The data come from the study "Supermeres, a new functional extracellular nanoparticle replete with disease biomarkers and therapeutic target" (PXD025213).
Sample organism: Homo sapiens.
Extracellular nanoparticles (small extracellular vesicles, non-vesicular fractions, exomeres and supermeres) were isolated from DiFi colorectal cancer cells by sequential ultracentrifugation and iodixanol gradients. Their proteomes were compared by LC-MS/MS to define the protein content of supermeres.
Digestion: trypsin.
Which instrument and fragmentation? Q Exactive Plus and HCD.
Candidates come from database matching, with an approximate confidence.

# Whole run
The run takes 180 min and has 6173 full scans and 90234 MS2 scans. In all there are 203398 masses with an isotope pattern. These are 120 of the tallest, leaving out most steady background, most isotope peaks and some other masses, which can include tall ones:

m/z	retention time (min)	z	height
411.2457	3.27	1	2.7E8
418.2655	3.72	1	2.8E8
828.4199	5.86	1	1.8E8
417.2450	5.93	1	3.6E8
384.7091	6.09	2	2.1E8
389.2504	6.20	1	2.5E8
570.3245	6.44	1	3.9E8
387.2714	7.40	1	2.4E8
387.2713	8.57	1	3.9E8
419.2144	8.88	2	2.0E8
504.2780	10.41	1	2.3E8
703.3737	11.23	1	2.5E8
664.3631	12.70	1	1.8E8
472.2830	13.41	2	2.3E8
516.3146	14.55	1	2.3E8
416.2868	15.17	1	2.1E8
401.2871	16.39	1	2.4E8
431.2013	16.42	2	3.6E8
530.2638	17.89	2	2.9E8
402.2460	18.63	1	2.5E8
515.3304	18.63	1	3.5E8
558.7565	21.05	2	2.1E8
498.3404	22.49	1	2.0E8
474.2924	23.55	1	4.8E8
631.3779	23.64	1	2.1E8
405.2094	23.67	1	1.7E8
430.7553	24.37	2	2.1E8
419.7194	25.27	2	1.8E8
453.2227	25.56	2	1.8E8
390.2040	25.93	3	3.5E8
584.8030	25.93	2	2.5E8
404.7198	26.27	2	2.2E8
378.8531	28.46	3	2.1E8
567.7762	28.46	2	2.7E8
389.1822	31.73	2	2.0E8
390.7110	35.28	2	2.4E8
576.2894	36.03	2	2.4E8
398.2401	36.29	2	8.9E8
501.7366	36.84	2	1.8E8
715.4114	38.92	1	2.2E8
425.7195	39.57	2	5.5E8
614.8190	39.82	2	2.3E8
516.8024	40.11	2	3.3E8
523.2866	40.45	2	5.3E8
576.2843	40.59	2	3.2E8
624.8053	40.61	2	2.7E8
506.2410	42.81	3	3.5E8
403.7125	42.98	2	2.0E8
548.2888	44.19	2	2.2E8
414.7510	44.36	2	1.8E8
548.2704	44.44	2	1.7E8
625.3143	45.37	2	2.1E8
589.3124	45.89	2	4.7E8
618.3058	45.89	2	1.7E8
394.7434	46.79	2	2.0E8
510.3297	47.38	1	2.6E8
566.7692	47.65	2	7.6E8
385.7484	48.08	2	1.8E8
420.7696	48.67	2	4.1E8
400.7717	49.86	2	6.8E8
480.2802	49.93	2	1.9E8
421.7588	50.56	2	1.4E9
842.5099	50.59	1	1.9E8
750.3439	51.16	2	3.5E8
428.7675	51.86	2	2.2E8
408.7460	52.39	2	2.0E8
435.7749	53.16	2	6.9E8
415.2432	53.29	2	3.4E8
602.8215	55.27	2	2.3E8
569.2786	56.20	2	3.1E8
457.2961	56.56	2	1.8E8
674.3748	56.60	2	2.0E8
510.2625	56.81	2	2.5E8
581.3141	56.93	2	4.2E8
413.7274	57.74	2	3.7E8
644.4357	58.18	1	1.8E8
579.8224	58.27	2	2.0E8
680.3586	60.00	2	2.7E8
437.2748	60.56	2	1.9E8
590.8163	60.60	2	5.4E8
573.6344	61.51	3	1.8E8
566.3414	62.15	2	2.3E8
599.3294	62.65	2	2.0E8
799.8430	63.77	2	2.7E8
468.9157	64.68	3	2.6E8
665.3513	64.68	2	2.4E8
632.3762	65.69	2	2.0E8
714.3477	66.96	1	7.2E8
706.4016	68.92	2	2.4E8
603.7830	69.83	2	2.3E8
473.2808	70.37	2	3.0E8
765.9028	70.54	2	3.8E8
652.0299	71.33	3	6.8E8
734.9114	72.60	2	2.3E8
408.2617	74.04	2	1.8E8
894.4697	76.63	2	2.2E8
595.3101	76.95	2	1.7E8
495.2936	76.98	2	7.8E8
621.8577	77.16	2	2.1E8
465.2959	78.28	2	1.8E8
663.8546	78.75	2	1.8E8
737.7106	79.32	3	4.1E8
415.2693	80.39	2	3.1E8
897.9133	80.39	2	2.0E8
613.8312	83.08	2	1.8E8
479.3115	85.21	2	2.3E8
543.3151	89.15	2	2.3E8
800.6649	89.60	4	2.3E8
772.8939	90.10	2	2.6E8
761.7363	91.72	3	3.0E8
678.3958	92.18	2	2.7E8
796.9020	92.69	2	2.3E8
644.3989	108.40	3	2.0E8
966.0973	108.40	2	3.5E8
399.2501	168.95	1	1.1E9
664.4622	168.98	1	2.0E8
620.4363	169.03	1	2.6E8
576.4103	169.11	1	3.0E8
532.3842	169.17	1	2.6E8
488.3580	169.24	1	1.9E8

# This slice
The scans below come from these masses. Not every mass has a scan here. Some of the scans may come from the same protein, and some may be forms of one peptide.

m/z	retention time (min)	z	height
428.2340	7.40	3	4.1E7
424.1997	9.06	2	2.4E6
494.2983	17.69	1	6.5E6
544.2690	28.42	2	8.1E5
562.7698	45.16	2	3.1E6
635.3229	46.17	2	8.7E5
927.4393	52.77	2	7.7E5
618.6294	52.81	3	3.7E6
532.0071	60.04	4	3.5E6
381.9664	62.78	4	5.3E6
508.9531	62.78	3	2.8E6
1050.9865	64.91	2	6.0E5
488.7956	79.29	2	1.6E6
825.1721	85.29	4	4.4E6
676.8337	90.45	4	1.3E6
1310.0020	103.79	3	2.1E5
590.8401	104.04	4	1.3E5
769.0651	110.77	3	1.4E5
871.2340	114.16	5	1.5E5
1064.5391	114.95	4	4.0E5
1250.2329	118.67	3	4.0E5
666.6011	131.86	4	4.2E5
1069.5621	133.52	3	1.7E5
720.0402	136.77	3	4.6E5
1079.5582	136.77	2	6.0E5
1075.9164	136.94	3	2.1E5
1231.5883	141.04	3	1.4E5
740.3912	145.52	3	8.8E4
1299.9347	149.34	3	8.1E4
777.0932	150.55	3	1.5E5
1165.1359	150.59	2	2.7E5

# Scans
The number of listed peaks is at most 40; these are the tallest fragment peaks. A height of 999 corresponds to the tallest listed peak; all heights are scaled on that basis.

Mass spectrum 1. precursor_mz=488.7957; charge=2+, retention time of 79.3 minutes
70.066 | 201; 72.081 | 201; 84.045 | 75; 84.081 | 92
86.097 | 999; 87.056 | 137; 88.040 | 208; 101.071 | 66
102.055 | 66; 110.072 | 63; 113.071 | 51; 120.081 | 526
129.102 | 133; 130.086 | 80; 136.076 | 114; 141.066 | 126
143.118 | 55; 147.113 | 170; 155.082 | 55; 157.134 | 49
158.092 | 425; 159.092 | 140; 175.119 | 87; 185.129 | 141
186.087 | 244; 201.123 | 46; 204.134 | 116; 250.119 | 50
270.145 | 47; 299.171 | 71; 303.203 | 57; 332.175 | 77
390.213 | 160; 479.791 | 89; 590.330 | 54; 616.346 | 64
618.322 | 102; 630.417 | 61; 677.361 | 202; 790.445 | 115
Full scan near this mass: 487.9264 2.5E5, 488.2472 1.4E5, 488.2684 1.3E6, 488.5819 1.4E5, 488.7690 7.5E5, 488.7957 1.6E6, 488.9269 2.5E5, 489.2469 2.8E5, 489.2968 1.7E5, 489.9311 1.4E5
Candidates:
#1 QAFTLLGVK, probability 90%
Ion assignments:
- y1, 147.113
- y3, 303.203
- y6, 630.417
- y1-H2O, 129.102
- y1-NH3, 130.086
- a1, 101.071
- precursor-H2O^2+, 479.791
- V immonium, 72.081
- Q-NH3 immonium, 84.045
- K-NH3 immonium, 84.081
- L/I immonium, 86.097
- F immonium, 120.081
Probable co-eluting peptide: NALSSLWGK/2 at m/z 488.27, with b2 186.087, y2 204.134, b3 299.171, y3 390.213, y5 590.330, y6 677.361, y7 790.445

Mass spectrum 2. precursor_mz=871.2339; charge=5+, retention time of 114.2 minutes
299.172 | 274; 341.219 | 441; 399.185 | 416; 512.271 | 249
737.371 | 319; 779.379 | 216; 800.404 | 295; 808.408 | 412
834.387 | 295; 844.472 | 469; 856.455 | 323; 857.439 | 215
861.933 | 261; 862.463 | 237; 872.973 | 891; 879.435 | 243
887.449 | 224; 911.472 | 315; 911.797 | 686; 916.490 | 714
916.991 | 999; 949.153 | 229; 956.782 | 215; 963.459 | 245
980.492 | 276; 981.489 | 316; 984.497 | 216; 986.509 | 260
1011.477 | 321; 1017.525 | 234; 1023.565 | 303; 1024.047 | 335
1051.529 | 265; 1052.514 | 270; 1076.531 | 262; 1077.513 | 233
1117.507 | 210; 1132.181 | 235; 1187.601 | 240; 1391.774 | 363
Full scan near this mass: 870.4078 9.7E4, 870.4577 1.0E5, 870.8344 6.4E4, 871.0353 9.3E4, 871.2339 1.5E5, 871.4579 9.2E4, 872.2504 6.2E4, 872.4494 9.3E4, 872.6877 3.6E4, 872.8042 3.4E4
Candidates:
#1 LNLAFVANLFNTYPC[Carbamidomethyl]LHKPN[Deamidated]NNDIDM[Oxidation]NLLEGESKEER as its M+2 isotope, probability 10%
#2 LNLAFVANLFNTYPC[Carbamidomethyl]LHKPNNNDIDM[Oxidation]NLLEGESKEER as its M+3 isotope, probability 10%
#3 LNLAFVAN[Deamidated]LFNTYPC[Carbamidomethyl]LHKPNNNDIDM[Oxidation]NLLEGESKEER as its M+2 isotope, probability 10%
#4 LNLAFVANLFNTYPC[Carbamidomethyl]LHKPNNN[Deamidated]DIDM[Oxidation]NLLEGESKEER as its M+2 isotope, probability 5%
#5 none of these, probability 65%
Deamidation and a 13C precursor both add about 1 Da.
Ion assignments under the best match:
- y7, 834.387
- y9, 1076.531
- y17^2+, 1011.477
- y19^2+, 1117.507
- y28^3+, 1132.181
- b3, 341.219
- b17-NH3^2+, 986.509

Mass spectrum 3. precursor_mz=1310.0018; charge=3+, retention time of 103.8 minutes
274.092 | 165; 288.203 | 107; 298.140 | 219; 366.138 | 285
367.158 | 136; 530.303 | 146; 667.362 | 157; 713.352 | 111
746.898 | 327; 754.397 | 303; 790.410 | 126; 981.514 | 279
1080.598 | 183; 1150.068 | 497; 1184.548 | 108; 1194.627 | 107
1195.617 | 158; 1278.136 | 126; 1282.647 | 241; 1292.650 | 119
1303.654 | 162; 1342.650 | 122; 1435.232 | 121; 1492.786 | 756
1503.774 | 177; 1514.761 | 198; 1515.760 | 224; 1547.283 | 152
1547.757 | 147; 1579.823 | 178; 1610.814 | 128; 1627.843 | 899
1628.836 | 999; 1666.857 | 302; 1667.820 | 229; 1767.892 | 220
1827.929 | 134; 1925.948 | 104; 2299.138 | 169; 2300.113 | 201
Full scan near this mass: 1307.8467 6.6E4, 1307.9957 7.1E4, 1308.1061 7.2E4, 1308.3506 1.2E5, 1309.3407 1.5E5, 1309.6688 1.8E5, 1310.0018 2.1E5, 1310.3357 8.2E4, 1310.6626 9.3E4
Candidates:
#1 YLESLDLSHNGLTALPAESFTSSPLSDVNLSHNQLR as its M+2 isotope, probability 65%
#2 YLESLDLSHN[Deamidated]GLTALPAESFTSSPLSDVNLSHNQLR as its M+1 isotope, probability 25%
Deamidation and a 13C precursor both add about 1 Da.
Ion assignments under the best match:
- y2, 288.203
- y4, 530.303
- y5, 667.362
- y6, 754.397
- y8, 981.514
- y9, 1080.598
- y10, 1195.617
- y11, 1282.647
- y13, 1492.786
- y13^2+, 746.898
- y14, 1579.823
- y14^2+, 790.410
- y15, 1666.857
- y16, 1767.892
- y21, 2299.138
- y21^2+, 1150.068
- y24^2+, 1292.650
- b12, 1342.650
- b14, 1514.761
- b15, 1627.843
- b13-H2O^2+, 713.352
- b15-NH3, 1610.814
- precursor-NH3^3+, 1303.654
- PAE internal, 298.140
- b14 13C, 1515.760
- b15 13C, 1628.836

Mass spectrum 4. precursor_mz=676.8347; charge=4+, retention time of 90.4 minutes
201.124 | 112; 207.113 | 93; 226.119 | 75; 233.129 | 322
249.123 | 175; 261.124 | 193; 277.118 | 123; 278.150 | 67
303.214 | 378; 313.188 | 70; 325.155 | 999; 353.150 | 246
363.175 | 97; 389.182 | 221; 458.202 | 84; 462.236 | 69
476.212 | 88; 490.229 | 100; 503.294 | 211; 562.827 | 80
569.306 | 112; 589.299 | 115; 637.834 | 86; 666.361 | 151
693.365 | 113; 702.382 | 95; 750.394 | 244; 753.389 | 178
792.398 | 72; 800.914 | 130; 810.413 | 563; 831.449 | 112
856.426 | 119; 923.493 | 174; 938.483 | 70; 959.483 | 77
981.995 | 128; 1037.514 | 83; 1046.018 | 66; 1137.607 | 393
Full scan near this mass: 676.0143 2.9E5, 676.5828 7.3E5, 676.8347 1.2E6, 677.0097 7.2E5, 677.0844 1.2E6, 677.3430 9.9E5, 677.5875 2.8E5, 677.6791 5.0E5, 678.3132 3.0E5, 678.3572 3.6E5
Candidates: not identified

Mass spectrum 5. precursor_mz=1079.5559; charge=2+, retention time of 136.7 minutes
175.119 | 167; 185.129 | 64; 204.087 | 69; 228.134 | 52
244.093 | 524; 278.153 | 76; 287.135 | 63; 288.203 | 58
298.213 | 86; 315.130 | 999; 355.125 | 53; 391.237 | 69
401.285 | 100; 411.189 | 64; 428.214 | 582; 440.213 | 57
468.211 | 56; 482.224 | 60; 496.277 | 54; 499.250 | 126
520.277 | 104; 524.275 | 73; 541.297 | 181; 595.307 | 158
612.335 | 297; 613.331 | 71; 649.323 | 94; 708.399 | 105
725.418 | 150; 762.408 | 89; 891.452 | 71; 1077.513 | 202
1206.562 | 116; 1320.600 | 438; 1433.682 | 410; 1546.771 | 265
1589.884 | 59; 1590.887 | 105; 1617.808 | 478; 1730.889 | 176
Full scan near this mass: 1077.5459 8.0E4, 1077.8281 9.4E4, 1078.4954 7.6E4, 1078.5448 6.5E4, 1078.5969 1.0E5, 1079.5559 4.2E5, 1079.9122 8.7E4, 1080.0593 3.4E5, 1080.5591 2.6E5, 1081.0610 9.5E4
Candidates:
#1 NEALIALLNEGEELEELMK, probability 99%
Ion assignments:
- y2, 278.153
- y3, 391.237
- y4, 520.277
- y5, 649.323
- y6, 762.408
- y7, 891.452
- y9, 1077.513
- y10, 1206.562
- y11, 1320.600
- y12, 1433.682
- y13, 1546.771
- y14, 1617.808
- y15, 1730.889
- b2, 244.093
- b3, 315.130
- b4, 428.214
- b5, 541.297
- b6, 612.335
- b7, 725.418
- b4-NH3, 411.189
- b5-NH3, 524.275
- b6-NH3, 595.307
- b7-NH3, 708.399
- a3, 287.135
- AL internal, 185.129
- LN internal, 228.134
- ALI internal, 298.213

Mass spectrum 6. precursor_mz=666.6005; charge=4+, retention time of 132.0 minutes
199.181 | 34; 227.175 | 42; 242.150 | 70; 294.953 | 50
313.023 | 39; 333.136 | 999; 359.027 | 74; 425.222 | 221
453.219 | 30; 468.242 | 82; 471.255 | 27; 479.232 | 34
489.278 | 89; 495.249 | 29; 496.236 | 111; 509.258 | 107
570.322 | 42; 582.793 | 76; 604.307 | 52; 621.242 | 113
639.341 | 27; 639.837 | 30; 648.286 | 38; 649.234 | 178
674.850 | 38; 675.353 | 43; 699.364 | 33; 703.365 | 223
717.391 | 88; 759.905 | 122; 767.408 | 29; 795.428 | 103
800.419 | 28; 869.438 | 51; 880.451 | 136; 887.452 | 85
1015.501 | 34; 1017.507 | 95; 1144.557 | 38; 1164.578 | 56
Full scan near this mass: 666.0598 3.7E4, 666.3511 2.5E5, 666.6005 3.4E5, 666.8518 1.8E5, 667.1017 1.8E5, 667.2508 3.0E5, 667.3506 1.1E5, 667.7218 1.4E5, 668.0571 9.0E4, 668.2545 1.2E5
Candidates:
#1 KIDNVETSWALGAIFHYIDSLNR as its M+1 isotope, probability 99%
Ion assignments:
- y4, 489.278
- y5, 604.307
- y6, 717.391
- y7, 880.451
- y8, 1017.507
- y8^2+, 509.258
- y9, 1164.578
- y9^2+, 582.793
- y10^2+, 639.341
- y11^2+, 674.850
- y12^2+, 703.365
- y13^2+, 759.905
- y14^2+, 795.428
- b4, 471.255
- b5, 570.322
- b6, 699.364
- b7, 800.419
- b8, 887.452
- b10, 1144.557
- b8-H2O, 869.438
- ALG internal, 242.150
- y10^2+ 13C, 639.837
- y11^2+ 13C, 675.353

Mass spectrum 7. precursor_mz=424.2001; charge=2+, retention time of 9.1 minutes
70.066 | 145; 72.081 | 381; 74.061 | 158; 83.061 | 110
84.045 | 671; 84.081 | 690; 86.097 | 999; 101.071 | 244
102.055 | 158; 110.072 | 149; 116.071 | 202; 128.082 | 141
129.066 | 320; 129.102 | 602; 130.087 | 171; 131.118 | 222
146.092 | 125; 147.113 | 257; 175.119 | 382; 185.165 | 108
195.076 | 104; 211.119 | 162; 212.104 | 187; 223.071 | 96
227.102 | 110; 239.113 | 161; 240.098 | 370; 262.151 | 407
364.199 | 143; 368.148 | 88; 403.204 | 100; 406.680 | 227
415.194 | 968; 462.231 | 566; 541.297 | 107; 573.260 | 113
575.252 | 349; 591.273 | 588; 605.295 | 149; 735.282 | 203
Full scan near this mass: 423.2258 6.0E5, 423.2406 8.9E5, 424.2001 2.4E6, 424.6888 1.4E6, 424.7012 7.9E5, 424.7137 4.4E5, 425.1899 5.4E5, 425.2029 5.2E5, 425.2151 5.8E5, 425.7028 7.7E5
Candidates:
#1 QQEGETR, probability 95%
Ion assignments:
- y1, 175.119
- y4, 462.231
- y5, 591.273
- y5-H2O, 573.260
- b2-H2O, 239.113
- b2-NH3, 240.098
- a1, 101.071
- precursor-H2O^2+, 415.194
- T immonium, 74.061
- E-H2O immonium, 84.045
- E immonium, 102.055

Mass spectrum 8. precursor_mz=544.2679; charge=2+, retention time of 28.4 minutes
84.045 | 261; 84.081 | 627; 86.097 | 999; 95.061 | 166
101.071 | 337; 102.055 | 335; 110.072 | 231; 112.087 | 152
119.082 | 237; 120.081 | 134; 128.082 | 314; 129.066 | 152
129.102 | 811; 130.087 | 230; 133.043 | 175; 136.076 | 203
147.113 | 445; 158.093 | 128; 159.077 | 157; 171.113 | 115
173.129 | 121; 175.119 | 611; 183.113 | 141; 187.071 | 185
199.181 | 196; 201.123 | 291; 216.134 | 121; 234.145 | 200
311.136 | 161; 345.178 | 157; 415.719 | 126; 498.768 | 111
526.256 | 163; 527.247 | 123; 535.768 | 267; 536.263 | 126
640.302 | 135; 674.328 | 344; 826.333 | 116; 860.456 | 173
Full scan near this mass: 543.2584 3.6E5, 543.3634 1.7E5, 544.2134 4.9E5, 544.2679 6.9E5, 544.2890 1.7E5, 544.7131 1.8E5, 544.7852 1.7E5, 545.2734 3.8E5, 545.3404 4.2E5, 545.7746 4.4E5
Candidates:
#1 AGERPELC[Carbamidomethyl]R, probability 99%
Ion assignments:
- y1, 175.119
- y5, 674.328
- y6^2+, 415.719
- b2, 129.066
- b6, 640.302
- y1-NH3, 158.093
- a2, 101.071
- E-H2O immonium, 84.045
- L/I immonium, 86.097
- E immonium, 102.055
- R-NH3 immonium, 112.087
- C(cam) immonium, 133.043

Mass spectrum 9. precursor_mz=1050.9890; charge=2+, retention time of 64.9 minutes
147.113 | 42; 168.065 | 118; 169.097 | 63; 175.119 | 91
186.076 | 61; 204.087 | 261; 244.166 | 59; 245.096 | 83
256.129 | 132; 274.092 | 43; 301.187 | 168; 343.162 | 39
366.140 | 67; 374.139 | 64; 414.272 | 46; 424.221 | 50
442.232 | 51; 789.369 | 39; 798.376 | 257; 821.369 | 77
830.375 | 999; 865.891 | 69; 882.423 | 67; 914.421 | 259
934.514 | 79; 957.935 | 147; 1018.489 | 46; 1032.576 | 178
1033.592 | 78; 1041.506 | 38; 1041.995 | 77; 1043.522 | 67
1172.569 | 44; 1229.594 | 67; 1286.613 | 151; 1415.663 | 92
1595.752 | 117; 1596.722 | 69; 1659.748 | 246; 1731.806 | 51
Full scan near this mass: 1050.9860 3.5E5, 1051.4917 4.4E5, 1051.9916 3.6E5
Candidates:
#1 VSSPAPM[Oxidation]EGGEEEEELLGPK, probability 99%
Ion assignments:
- y1, 147.113
- y2, 244.166
- y3, 301.187
- y4, 414.272
- y9, 1043.522
- y10, 1172.569
- y11, 1229.594
- y12, 1286.613
- y13, 1415.663
- y15, 1659.748
- y15^2+, 830.375
- y16^2+, 865.891
- y17^2+, 914.421
- y18^2+, 957.935
- b5, 442.232
- y15-CH4SO, 1595.752
- y15-CH4SO^2+, 798.376
- y15-H2O^2+, 821.369
- y17-CH4SO^2+, 882.423
- b2-H2O, 169.097
- b3-H2O, 256.129
- b5-H2O, 424.221
- PM[Oxidation] internal, 245.096
- SSPA internal, 343.162
- PM[Oxidation]E internal, 374.139

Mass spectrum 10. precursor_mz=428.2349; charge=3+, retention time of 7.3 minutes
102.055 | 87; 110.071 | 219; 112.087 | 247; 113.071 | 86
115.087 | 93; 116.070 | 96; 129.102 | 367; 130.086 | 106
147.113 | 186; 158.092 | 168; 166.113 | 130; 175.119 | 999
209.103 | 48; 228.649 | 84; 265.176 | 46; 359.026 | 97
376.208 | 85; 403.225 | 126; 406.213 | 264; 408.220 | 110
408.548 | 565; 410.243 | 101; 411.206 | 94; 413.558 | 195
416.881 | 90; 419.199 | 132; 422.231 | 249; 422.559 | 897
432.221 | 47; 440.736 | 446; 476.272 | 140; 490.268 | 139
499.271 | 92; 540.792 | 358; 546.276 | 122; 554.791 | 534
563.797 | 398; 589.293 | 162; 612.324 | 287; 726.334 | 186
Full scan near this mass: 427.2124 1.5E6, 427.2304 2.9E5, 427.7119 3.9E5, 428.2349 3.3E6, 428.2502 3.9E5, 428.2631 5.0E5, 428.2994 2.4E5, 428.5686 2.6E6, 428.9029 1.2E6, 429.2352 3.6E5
Candidates:
#1 TTTVESSFVRR, probability 70%
#2 none of these, probability 30%
Ion assignments:
- y1, 175.119
- y2^2+, 166.113
- y6^2+, 376.208
- y7^2+, 440.736
- y8^2+, 490.268
- y9^2+, 540.792
- b4, 403.225
- b10^2+, 554.791
- y1-NH3, 158.092
- y7-NH3^2+, 432.221
- b10-NH3^2+, 546.276
- precursor-H2O^3+, 422.231
- precursor-NH3^3+, 422.559
- E immonium, 102.055
- R-NH3 immonium, 112.087

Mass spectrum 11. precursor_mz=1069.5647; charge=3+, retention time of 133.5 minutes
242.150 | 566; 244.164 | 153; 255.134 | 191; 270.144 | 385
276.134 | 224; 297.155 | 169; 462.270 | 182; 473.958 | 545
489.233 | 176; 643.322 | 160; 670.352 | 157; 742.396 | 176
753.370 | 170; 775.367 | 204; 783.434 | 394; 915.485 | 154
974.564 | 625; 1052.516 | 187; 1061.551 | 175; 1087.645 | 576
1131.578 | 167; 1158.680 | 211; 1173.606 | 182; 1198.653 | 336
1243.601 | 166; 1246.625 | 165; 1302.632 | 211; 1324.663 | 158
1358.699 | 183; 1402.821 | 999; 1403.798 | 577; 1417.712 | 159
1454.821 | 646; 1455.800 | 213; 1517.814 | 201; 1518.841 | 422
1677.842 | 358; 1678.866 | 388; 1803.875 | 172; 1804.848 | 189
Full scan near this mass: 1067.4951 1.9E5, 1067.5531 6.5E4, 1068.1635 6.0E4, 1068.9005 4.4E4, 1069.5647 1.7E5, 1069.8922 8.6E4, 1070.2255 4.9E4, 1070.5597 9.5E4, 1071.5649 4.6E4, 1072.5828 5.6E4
Candidates:
#1 KGQEQVLGDLSM[Oxidation]ILC[Carbamidomethyl]DPFAINTLALSTVR as its M+1 isotope, probability 90%
Ion assignments:
- y4, 462.270
- y9, 974.564
- y10, 1087.645
- y11, 1158.680
- y13, 1402.821
- y14, 1517.814
- y15, 1677.842
- b6, 670.352
- b7, 783.434
- b12, 1302.632
- b16, 1803.875
- b3-NH3, 297.155

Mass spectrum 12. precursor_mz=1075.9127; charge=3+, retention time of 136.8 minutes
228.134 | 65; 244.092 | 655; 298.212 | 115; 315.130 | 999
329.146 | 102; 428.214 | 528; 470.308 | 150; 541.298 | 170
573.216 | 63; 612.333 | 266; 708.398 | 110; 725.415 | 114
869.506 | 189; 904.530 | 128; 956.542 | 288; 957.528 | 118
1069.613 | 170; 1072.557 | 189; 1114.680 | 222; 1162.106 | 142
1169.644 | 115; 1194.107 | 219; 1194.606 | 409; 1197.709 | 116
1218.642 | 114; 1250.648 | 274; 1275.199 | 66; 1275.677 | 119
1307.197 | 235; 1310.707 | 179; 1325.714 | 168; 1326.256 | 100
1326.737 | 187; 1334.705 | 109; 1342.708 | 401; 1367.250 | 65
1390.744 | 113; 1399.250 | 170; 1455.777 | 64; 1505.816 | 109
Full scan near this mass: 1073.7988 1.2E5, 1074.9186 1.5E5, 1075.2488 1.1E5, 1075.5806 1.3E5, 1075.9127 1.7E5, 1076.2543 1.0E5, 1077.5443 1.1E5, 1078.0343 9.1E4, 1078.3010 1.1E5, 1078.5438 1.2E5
Candidates:
#1 NEALIALLNEGEELEELM[Oxidation]KLSPEELLLR as its M+1 isotope, probability 90%
Ion assignments:
- y7, 869.506
- y8, 956.542
- y9, 1069.613
- y10, 1197.709
- y18^2+, 1072.557
- y20^2+, 1194.107
- y21^2+, 1250.648
- y22^2+, 1307.197
- y23^2+, 1342.708
- y24^2+, 1399.250
- y25^2+, 1455.777
- b2, 244.092
- b3, 315.130
- b4, 428.214
- b5, 541.298
- b6, 612.333
- b7, 725.415
- y11-H2O, 1326.737
- y20-CH4SO^2+, 1162.106
- y21-CH4SO^2+, 1218.642
- y23-CH4SO^2+, 1310.707
- y24-CH4SO^2+, 1367.250
- y24-NH3^2+, 1390.744
- b7-NH3, 708.398
- LN internal, 228.134
- ALI internal, 298.212
- y20^2+ 13C, 1194.606

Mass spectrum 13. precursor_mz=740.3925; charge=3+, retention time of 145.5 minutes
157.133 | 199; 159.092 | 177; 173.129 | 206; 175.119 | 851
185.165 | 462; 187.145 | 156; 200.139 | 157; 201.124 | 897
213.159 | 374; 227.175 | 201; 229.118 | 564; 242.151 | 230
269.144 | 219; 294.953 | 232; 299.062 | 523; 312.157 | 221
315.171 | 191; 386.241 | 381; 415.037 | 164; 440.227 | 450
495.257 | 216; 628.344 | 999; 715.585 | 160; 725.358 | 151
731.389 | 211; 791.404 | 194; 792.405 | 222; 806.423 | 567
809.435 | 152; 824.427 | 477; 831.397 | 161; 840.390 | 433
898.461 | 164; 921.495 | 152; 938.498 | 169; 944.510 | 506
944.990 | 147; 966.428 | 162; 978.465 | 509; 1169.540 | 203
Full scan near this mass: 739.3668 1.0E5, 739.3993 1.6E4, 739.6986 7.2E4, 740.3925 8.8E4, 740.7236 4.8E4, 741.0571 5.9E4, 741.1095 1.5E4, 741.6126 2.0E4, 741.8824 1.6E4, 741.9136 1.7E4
Candidates:
#1 [Delta:H(2)C(2)]-HYLPLSSILDTLDVMAYNK, probability 40%
#2 none of these, probability 60%
Ion assignments:
- y4, 495.257
- y6, 725.358
- y7, 840.390
- y10, 1169.540
- b3, 440.227
- b4^2+, 269.144
- b7, 824.427
- b16^2+, 898.461
- y17-NH3^2+, 938.498
- b7-H2O, 806.423

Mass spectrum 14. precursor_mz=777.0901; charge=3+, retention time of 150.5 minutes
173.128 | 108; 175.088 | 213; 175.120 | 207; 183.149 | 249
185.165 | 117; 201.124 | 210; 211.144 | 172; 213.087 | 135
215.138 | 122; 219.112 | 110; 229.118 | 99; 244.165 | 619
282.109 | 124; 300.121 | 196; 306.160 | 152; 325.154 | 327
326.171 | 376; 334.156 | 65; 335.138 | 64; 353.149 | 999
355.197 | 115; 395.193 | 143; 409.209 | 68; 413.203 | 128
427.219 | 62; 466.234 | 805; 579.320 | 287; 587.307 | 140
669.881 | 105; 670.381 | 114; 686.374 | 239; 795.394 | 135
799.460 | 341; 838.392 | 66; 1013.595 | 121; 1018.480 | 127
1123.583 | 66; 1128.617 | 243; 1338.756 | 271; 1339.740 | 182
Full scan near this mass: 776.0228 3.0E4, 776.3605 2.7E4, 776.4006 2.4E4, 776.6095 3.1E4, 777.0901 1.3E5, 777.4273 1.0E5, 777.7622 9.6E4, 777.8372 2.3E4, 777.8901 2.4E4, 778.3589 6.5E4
Candidates:
#1 [Acetyl]-YFILPDSLPLDTLLVDVEPK, probability 90%
Ion assignments:
- y2, 244.165
- y5, 587.307
- y6, 686.374
- y7, 799.460
- y9, 1013.595
- y10, 1128.617
- y12, 1338.756
- y12^2+, 669.881
- b2, 353.149
- b3, 466.234
- b4, 579.320
- y3-H2O, 355.197
- b2-H2O, 335.138
- a2, 325.154
- SL-CO internal, 173.128
- LP-CO internal, 183.149
- SL internal, 201.124
- LP internal, 211.144
- PD internal, 213.087
- TL internal, 215.138
- LD internal, 229.118
- PDS-H2O internal, 282.109
- PDS internal, 300.121
- LPD internal, 326.171
- LPDS internal, 413.203
- PLDT internal, 427.219
- y12^2+ 13C, 670.381

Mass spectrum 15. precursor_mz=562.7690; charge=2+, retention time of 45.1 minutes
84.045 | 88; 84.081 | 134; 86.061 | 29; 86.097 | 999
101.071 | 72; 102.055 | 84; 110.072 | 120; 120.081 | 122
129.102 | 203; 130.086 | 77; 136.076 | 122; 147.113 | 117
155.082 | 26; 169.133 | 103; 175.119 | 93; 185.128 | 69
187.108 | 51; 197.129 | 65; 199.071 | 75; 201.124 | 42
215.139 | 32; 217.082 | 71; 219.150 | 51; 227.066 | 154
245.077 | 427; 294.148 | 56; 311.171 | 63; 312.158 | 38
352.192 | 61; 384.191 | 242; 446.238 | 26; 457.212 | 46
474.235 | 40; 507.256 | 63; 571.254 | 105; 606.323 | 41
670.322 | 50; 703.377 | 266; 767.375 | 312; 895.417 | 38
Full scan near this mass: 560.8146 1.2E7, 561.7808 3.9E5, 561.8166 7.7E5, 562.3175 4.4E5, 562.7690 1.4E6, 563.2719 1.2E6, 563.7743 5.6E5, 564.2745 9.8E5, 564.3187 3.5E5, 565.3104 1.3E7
Candidates:
#1 EDIPVNYM[Oxidation]K, probability 99%
Ion assignments:
- y1, 147.113
- y2, 294.148
- y3, 457.212
- y4, 571.254
- y5, 670.322
- y6, 767.375
- y6^2+, 384.191
- b2, 245.077
- y1-H2O, 129.102
- y1-NH3, 130.086
- y4-CH4SO, 507.256
- y5-CH4SO, 606.323
- y6-CH4SO, 703.377
- y6-CH4SO^2+, 352.192
- b2-H2O, 227.066
- a1, 102.055
- a2, 217.082
- PV-CO internal, 169.133
- PV internal, 197.129
- PVN internal, 311.171
- PVNY internal, 474.235
- E-H2O immonium, 84.045
- K-NH3 immonium, 84.081
- L/I immonium, 86.097
- Y immonium, 136.076

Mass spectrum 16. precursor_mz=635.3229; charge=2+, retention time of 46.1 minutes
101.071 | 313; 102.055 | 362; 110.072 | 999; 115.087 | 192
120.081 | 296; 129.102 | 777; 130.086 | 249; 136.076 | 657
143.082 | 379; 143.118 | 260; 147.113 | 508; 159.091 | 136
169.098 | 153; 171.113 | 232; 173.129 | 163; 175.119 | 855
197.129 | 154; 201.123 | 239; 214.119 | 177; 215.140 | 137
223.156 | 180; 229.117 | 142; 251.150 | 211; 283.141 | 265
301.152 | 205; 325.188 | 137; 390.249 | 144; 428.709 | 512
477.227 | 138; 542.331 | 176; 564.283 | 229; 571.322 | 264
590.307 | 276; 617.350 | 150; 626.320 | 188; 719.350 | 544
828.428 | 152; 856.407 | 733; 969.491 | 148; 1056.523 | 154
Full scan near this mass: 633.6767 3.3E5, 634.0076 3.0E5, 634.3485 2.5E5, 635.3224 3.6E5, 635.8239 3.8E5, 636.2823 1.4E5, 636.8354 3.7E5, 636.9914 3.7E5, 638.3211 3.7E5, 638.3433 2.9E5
Candidates:
#1 AAASLHELC[Carbamidomethyl]AAR, probability 99%
Ion assignments:
- y1, 175.119
- y4, 477.227
- y5, 590.307
- y6, 719.350
- y7, 856.407
- y7^2+, 428.709
- y8, 969.491
- y9, 1056.523
- y10^2+, 564.283
- b2, 143.082
- b3, 214.119
- b4, 301.152
- b4-H2O, 283.141
- a2, 115.087
- precursor-H2O^2+, 626.320
- SL-CO internal, 173.129
- SL internal, 201.123
- LH-CO internal, 223.156
- LH internal, 251.150
- E immonium, 102.055
- H immonium, 110.072

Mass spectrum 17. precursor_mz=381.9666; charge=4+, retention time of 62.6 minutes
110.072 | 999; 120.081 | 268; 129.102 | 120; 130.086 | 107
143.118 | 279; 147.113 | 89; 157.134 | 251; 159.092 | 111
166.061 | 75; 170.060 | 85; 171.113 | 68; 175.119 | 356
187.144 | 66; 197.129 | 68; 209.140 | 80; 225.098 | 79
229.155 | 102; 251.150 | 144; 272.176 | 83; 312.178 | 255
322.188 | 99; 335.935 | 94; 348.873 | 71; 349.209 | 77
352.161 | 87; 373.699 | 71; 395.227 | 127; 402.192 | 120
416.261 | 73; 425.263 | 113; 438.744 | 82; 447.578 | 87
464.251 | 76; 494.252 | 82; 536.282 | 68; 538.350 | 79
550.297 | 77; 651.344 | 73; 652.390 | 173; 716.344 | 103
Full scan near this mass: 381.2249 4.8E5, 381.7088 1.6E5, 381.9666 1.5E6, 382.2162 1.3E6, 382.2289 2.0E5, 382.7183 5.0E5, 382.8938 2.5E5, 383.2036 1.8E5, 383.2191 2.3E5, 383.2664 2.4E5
Candidates:
#1 ALHVDLSHNLIHR, probability 99%
Ion assignments:
- y1, 175.119
- y2, 312.178
- y3, 425.263
- y4, 538.350
- y5, 652.390
- y6^2+, 395.227
- y7^2+, 438.744
- y11^3+, 447.578
- y11^4+, 335.935
- b3, 322.188
- b5, 536.282
- b9^2+, 494.252
- a2, 157.134
- SH internal, 225.098
- LH internal, 251.150
- HVD internal, 352.161
- H immonium, 110.072

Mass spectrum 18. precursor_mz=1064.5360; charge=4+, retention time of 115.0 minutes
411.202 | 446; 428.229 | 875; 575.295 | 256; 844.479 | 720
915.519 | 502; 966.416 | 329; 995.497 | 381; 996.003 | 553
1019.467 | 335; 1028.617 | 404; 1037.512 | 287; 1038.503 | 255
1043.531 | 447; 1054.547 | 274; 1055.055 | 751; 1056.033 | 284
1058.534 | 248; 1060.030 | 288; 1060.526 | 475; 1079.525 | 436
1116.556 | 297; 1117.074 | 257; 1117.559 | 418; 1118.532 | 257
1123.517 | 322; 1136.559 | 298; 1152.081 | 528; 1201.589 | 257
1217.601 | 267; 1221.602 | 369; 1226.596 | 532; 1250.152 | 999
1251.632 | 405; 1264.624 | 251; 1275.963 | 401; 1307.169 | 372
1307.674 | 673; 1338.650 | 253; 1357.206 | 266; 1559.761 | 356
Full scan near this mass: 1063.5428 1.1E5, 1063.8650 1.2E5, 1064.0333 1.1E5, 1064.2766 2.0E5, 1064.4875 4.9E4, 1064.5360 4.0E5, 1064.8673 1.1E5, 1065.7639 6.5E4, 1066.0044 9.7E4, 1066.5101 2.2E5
Candidates:
#1 QLWFPSNYVEEM[Oxidation]VNPVALEPEREHLDENSPLGDLLR as its M+3 isotope, probability 60%
#2 QLWFPSNYVEEM[Oxidation]VN[Deamidated]PVALEPEREHLDENSPLGDLLR as its M+2 isotope, probability 15%
#3 QLWFPSN[Deamidated]YVEEM[Oxidation]VNPVALEPEREHLDENSPLGDLLR as its M+2 isotope, probability 10%
Deamidation and a 13C precursor both add about 1 Da.
Ion assignments under the best match:
- y17^2+, 995.497
- y18^2+, 1060.030
- y19^2+, 1116.556
- y20^2+, 1152.081
- y22^2+, 1250.152
- y23^2+, 1307.169
- y32^3+, 1226.596
- b3, 428.229
- b4, 575.295
- b10, 1264.624
- b3-NH3, 411.202
- b8-NH3, 1019.467
- b9-H2O, 1117.559
- b9-NH3, 1118.532
- y17^2+ 13C, 996.003
- y18^2+ 13C, 1060.526
- y23^2+ 13C, 1307.674

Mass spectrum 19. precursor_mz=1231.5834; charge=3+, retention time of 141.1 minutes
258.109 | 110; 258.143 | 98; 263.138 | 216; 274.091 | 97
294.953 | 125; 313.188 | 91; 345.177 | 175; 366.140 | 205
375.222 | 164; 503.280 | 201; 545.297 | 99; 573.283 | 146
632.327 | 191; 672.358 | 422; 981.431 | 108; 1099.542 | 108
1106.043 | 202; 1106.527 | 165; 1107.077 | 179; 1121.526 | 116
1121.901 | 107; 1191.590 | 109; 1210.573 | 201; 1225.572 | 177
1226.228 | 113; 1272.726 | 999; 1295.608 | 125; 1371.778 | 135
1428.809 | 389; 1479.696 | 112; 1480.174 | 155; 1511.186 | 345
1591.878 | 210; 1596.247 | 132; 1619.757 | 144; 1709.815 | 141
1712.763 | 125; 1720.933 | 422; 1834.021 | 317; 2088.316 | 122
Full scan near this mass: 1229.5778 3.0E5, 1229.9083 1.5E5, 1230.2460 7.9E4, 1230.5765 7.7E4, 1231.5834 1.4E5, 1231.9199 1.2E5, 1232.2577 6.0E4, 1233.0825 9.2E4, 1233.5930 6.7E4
Candidates:
#1 SKEDLVSQGFTEFTIEDFHNTFM[Oxidation]DLIEQVEK, probability 60%
#2 none of these, probability 40%
Ion assignments:
- y3, 375.222
- y4, 503.280
- y5, 632.327
- y13, 1619.757
- y25^2+, 1511.186
- b3, 345.177
- b5, 573.283
- b6, 672.358
- y2-H2O, 258.143
- precursor-H2O^3+, 1225.572

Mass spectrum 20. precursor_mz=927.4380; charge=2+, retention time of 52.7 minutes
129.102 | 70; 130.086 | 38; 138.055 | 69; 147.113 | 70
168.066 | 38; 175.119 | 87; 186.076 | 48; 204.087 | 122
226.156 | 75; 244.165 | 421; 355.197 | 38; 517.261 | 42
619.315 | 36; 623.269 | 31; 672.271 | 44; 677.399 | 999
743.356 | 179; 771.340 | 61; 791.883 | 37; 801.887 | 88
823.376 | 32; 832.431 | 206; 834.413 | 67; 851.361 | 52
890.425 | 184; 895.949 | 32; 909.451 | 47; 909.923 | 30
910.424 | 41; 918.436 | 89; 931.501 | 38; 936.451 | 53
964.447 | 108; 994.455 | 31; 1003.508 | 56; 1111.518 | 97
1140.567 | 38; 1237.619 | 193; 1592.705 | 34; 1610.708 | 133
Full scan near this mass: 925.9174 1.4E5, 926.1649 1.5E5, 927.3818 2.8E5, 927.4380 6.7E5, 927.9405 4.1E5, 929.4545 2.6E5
Candidates:
#1 GEGGTTNPHIFPEGSEPK, probability 99%
Ion assignments:
- y1, 147.113
- y2, 244.165
- y5, 517.261
- y7, 743.356
- y8, 890.425
- y9, 1003.508
- y10, 1140.567
- y11, 1237.619
- y11^2+, 619.315
- b9, 851.361
- b10, 964.447
- b11, 1111.518
- b16, 1610.708
- y1-H2O, 129.102
- y1-NH3, 130.086
- y2-H2O, 226.156
- y3-H2O, 355.197
- b16-H2O, 1592.705
- a10, 936.451
- precursor-H2O^2+, 918.436

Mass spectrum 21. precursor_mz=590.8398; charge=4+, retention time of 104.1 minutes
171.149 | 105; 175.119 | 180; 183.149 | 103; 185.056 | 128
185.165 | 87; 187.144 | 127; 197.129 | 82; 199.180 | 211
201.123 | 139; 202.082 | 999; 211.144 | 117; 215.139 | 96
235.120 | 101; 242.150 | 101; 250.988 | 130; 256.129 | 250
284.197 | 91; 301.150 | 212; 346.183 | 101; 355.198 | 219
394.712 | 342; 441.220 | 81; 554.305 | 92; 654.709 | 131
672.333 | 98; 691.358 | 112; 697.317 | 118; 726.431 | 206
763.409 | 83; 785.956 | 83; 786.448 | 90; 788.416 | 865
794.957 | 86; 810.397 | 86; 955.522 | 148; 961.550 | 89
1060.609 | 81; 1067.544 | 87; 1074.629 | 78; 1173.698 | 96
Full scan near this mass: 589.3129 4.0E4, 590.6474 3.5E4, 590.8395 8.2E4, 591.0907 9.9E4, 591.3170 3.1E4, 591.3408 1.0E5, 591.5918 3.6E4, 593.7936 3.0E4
Candidates:
#1 SNVVSSVVHPLLQLVPHLHER, probability 90%
Ion assignments:
- y1, 175.119
- y3, 441.220
- y4, 554.305
- y5, 691.358
- y5^2+, 346.183
- y6, 788.416
- y6^2+, 394.712
- y12^2+, 726.431
- y13^2+, 794.957
- b2, 202.082
- b3, 301.150
- y13-H2O^2+, 785.956
- y13-NH3^2+, 786.448
- b2-NH3, 185.056
- PL-CO internal, 183.149
- VP internal, 197.129
- PL internal, 211.144
- HP internal, 235.120
- LQ internal, 242.150

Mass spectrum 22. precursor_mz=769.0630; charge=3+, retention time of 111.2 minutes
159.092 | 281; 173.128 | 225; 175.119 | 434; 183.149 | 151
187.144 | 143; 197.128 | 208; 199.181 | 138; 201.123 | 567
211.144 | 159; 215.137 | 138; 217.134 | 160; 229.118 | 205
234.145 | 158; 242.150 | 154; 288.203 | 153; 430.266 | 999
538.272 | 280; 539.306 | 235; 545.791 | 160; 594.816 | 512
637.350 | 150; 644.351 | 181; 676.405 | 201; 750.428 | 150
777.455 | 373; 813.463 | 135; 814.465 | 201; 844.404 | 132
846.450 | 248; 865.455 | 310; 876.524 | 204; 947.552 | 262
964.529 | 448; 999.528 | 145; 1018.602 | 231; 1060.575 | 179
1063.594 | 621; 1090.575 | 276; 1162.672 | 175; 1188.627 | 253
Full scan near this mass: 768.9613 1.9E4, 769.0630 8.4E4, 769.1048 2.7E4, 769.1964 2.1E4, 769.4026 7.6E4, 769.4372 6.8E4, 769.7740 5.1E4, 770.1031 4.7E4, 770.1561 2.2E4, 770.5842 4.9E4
Candidates: no peptide assigned

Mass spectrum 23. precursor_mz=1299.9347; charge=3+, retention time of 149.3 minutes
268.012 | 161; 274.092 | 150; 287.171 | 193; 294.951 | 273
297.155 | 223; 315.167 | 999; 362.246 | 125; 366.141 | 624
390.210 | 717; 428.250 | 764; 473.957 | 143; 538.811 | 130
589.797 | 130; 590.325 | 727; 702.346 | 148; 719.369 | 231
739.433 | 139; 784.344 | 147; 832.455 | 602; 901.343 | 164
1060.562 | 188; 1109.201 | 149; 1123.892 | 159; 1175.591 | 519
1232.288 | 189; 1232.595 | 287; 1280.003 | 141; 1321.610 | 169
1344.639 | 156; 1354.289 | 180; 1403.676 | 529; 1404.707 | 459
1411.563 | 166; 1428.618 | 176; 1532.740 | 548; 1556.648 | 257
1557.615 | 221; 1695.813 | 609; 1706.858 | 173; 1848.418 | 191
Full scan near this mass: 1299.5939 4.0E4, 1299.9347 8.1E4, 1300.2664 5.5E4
Candidates:
#1 NTVIPLQQGEEEEEEEEAFYEDLDDILESITNR as its M+1 isotope, probability 75%
#2 NTVIPLQQ[Deamidated]GEEEEEEEEAFYEDLDDILESITNR, probability 5%
#3 NTVIPLQ[Deamidated]QGEEEEEEEEAFYEDLDDILESITNR, probability 5%
Deamidation and a 13C precursor both add about 1 Da.
Ion assignments under the best match:
- y3, 390.210
- y5, 590.325
- y6, 719.369
- y7, 832.455
- y9, 1060.562
- y10, 1175.591
- y13, 1532.740
- y14, 1695.813
- b3, 315.167
- b4, 428.250
- b3-H2O, 297.155
- a3, 287.171

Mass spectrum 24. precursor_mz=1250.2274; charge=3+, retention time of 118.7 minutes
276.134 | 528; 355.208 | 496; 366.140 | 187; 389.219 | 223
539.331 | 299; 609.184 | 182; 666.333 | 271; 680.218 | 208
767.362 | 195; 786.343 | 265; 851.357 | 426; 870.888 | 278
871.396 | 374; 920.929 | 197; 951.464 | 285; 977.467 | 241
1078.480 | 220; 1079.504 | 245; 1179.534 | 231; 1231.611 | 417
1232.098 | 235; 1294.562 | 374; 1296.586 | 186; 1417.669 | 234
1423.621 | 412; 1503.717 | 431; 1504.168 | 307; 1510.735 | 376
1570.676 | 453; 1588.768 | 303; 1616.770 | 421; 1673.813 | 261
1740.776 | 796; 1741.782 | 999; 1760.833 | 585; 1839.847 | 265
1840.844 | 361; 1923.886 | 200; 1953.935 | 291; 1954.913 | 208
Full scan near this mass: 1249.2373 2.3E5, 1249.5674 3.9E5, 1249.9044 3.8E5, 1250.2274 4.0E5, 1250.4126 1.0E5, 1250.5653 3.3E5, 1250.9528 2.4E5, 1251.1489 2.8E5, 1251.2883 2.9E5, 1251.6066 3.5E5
Candidates:
#1 M[Oxidation]HQRFLDGKDGDFDYSTVDDNPDFDNLDIVAR as its M+2 isotope, probability 35%
#2 M[Oxidation]HQ[Deamidated]RFLDGKDGDFDYSTVDDNPDFDNLDIVAR as its M+1 isotope, probability 10%
#3 none of these, probability 55%
Deamidation and a 13C precursor both add about 1 Da.
Ion assignments under the best match:
- y13, 1503.717
- b4-H2O^2+, 276.134

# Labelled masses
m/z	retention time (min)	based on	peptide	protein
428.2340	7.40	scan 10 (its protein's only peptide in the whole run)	TTTVESSFVRR (uncertain)	SMTN, if the peptide is right (rests on one peptide)
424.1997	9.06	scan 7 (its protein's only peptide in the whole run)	QQEGETR	LDHC (rests on one peptide)
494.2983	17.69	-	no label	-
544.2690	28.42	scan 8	AGERPELC[Carbamidomethyl]R	PLCG1
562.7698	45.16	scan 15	EDIPVNYM[Oxidation]K	HEXA
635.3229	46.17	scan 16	AAASLHELC[Carbamidomethyl]AAR	ENTPD6
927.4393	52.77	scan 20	GEGGTTNPHIFPEGSEPK	OTUB1
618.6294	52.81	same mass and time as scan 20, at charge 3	GEGGTTNPHIFPEGSEPK	OTUB1
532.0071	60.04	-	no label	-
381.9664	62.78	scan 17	ALHVDLSHNLIHR	TSKU
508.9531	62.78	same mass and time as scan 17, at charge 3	ALHVDLSHNLIHR	TSKU
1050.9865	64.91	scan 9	VSSPAPM[Oxidation]EGGEEEEELLGPK	ARID1A
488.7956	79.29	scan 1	QAFTLLGVK	MYO5B
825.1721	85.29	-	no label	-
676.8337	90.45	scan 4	no label	-
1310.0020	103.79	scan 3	YLESLDLSHNGLTALPAESFTSSPLSDVNLSHNQLR as its M+2 isotope (uncertain)	TSKU
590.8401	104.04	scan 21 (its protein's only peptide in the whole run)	SNVVSSVVHPLLQLVPHLHER	NMU (rests on one peptide)
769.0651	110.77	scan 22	no label	-
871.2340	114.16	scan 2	LNLAFVANLFNTYPC[Carbamidomethyl]LHKPN[Deamidated]NNDIDM[Oxidation]NLLEGESKEER as its M+2 isotope (only a guess)	PLS1, if the peptide is right
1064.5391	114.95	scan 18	QLWFPSNYVEEM[Oxidation]VNPVALEPEREHLDENSPLGDLLR as its M+3 isotope (uncertain)	PLCG1
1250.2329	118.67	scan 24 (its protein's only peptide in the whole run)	M[Oxidation]HQRFLDGKDGDFDYSTVDDNPDFDNLDIVAR as its M+2 isotope (only a guess)	CCDC97, if the peptide is right (rests on one peptide)
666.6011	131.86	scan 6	KIDNVETSWALGAIFHYIDSLNR as its M+1 isotope	ENTPD6
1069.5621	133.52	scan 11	KGQEQVLGDLSM[Oxidation]ILC[Carbamidomethyl]DPFAINTLALSTVR as its M+1 isotope	NELFB
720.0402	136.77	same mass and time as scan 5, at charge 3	NEALIALLNEGEELEELMK	PLS1
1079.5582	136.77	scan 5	NEALIALLNEGEELEELMK	PLS1
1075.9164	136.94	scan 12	NEALIALLNEGEELEELM[Oxidation]KLSPEELLLR as its M+1 isotope	PLS1
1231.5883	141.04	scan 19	SKEDLVSQGFTEFTIEDFHNTFM[Oxidation]DLIEQVEK (uncertain)	OTUB1, if the peptide is right
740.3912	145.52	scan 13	[Delta:H(2)C(2)]-HYLPLSSILDTLDVMAYNK (only a guess)	HEXA, if the peptide is right
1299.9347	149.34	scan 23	NTVIPLQQGEEEEEEEEAFYEDLDDILESITNR as its M+1 isotope (uncertain)	FANCI
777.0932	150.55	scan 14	[Acetyl]-YFILPDSLPLDTLLVDVEPK	SNRPD1
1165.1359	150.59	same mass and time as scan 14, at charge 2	[Acetyl]-YFILPDSLPLDTLLVDVEPK	SNRPD1

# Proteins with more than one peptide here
- Scans 3 and 17: 2 peptides of Tsukushi (TSKU, Q8WUA8). These scans cover residues 109-144 and 159-171 of its 353 residues.
- Scans 5 and 12: 2 peptides of Plastin-1 (PLS1, Q14651). These scans cover residues 247-274 of its 629 residues. Scan 2 may belong here too.
- Scans 6 and 16: 2 peptides of Ectonucleoside triphosphate diphosphohydrolase 6 (ENTPD6, O75354). These scans cover residues 348-359 and 456-478 of its 484 residues.
- Scans 8 and 18: 2 peptides of 1-phosphatidylinositol 4,5-bisphosphate phosphodiesterase gamma-1 (PLCG1, P19174). These scans cover residues 240-248 and 838-873 of its 1290 residues.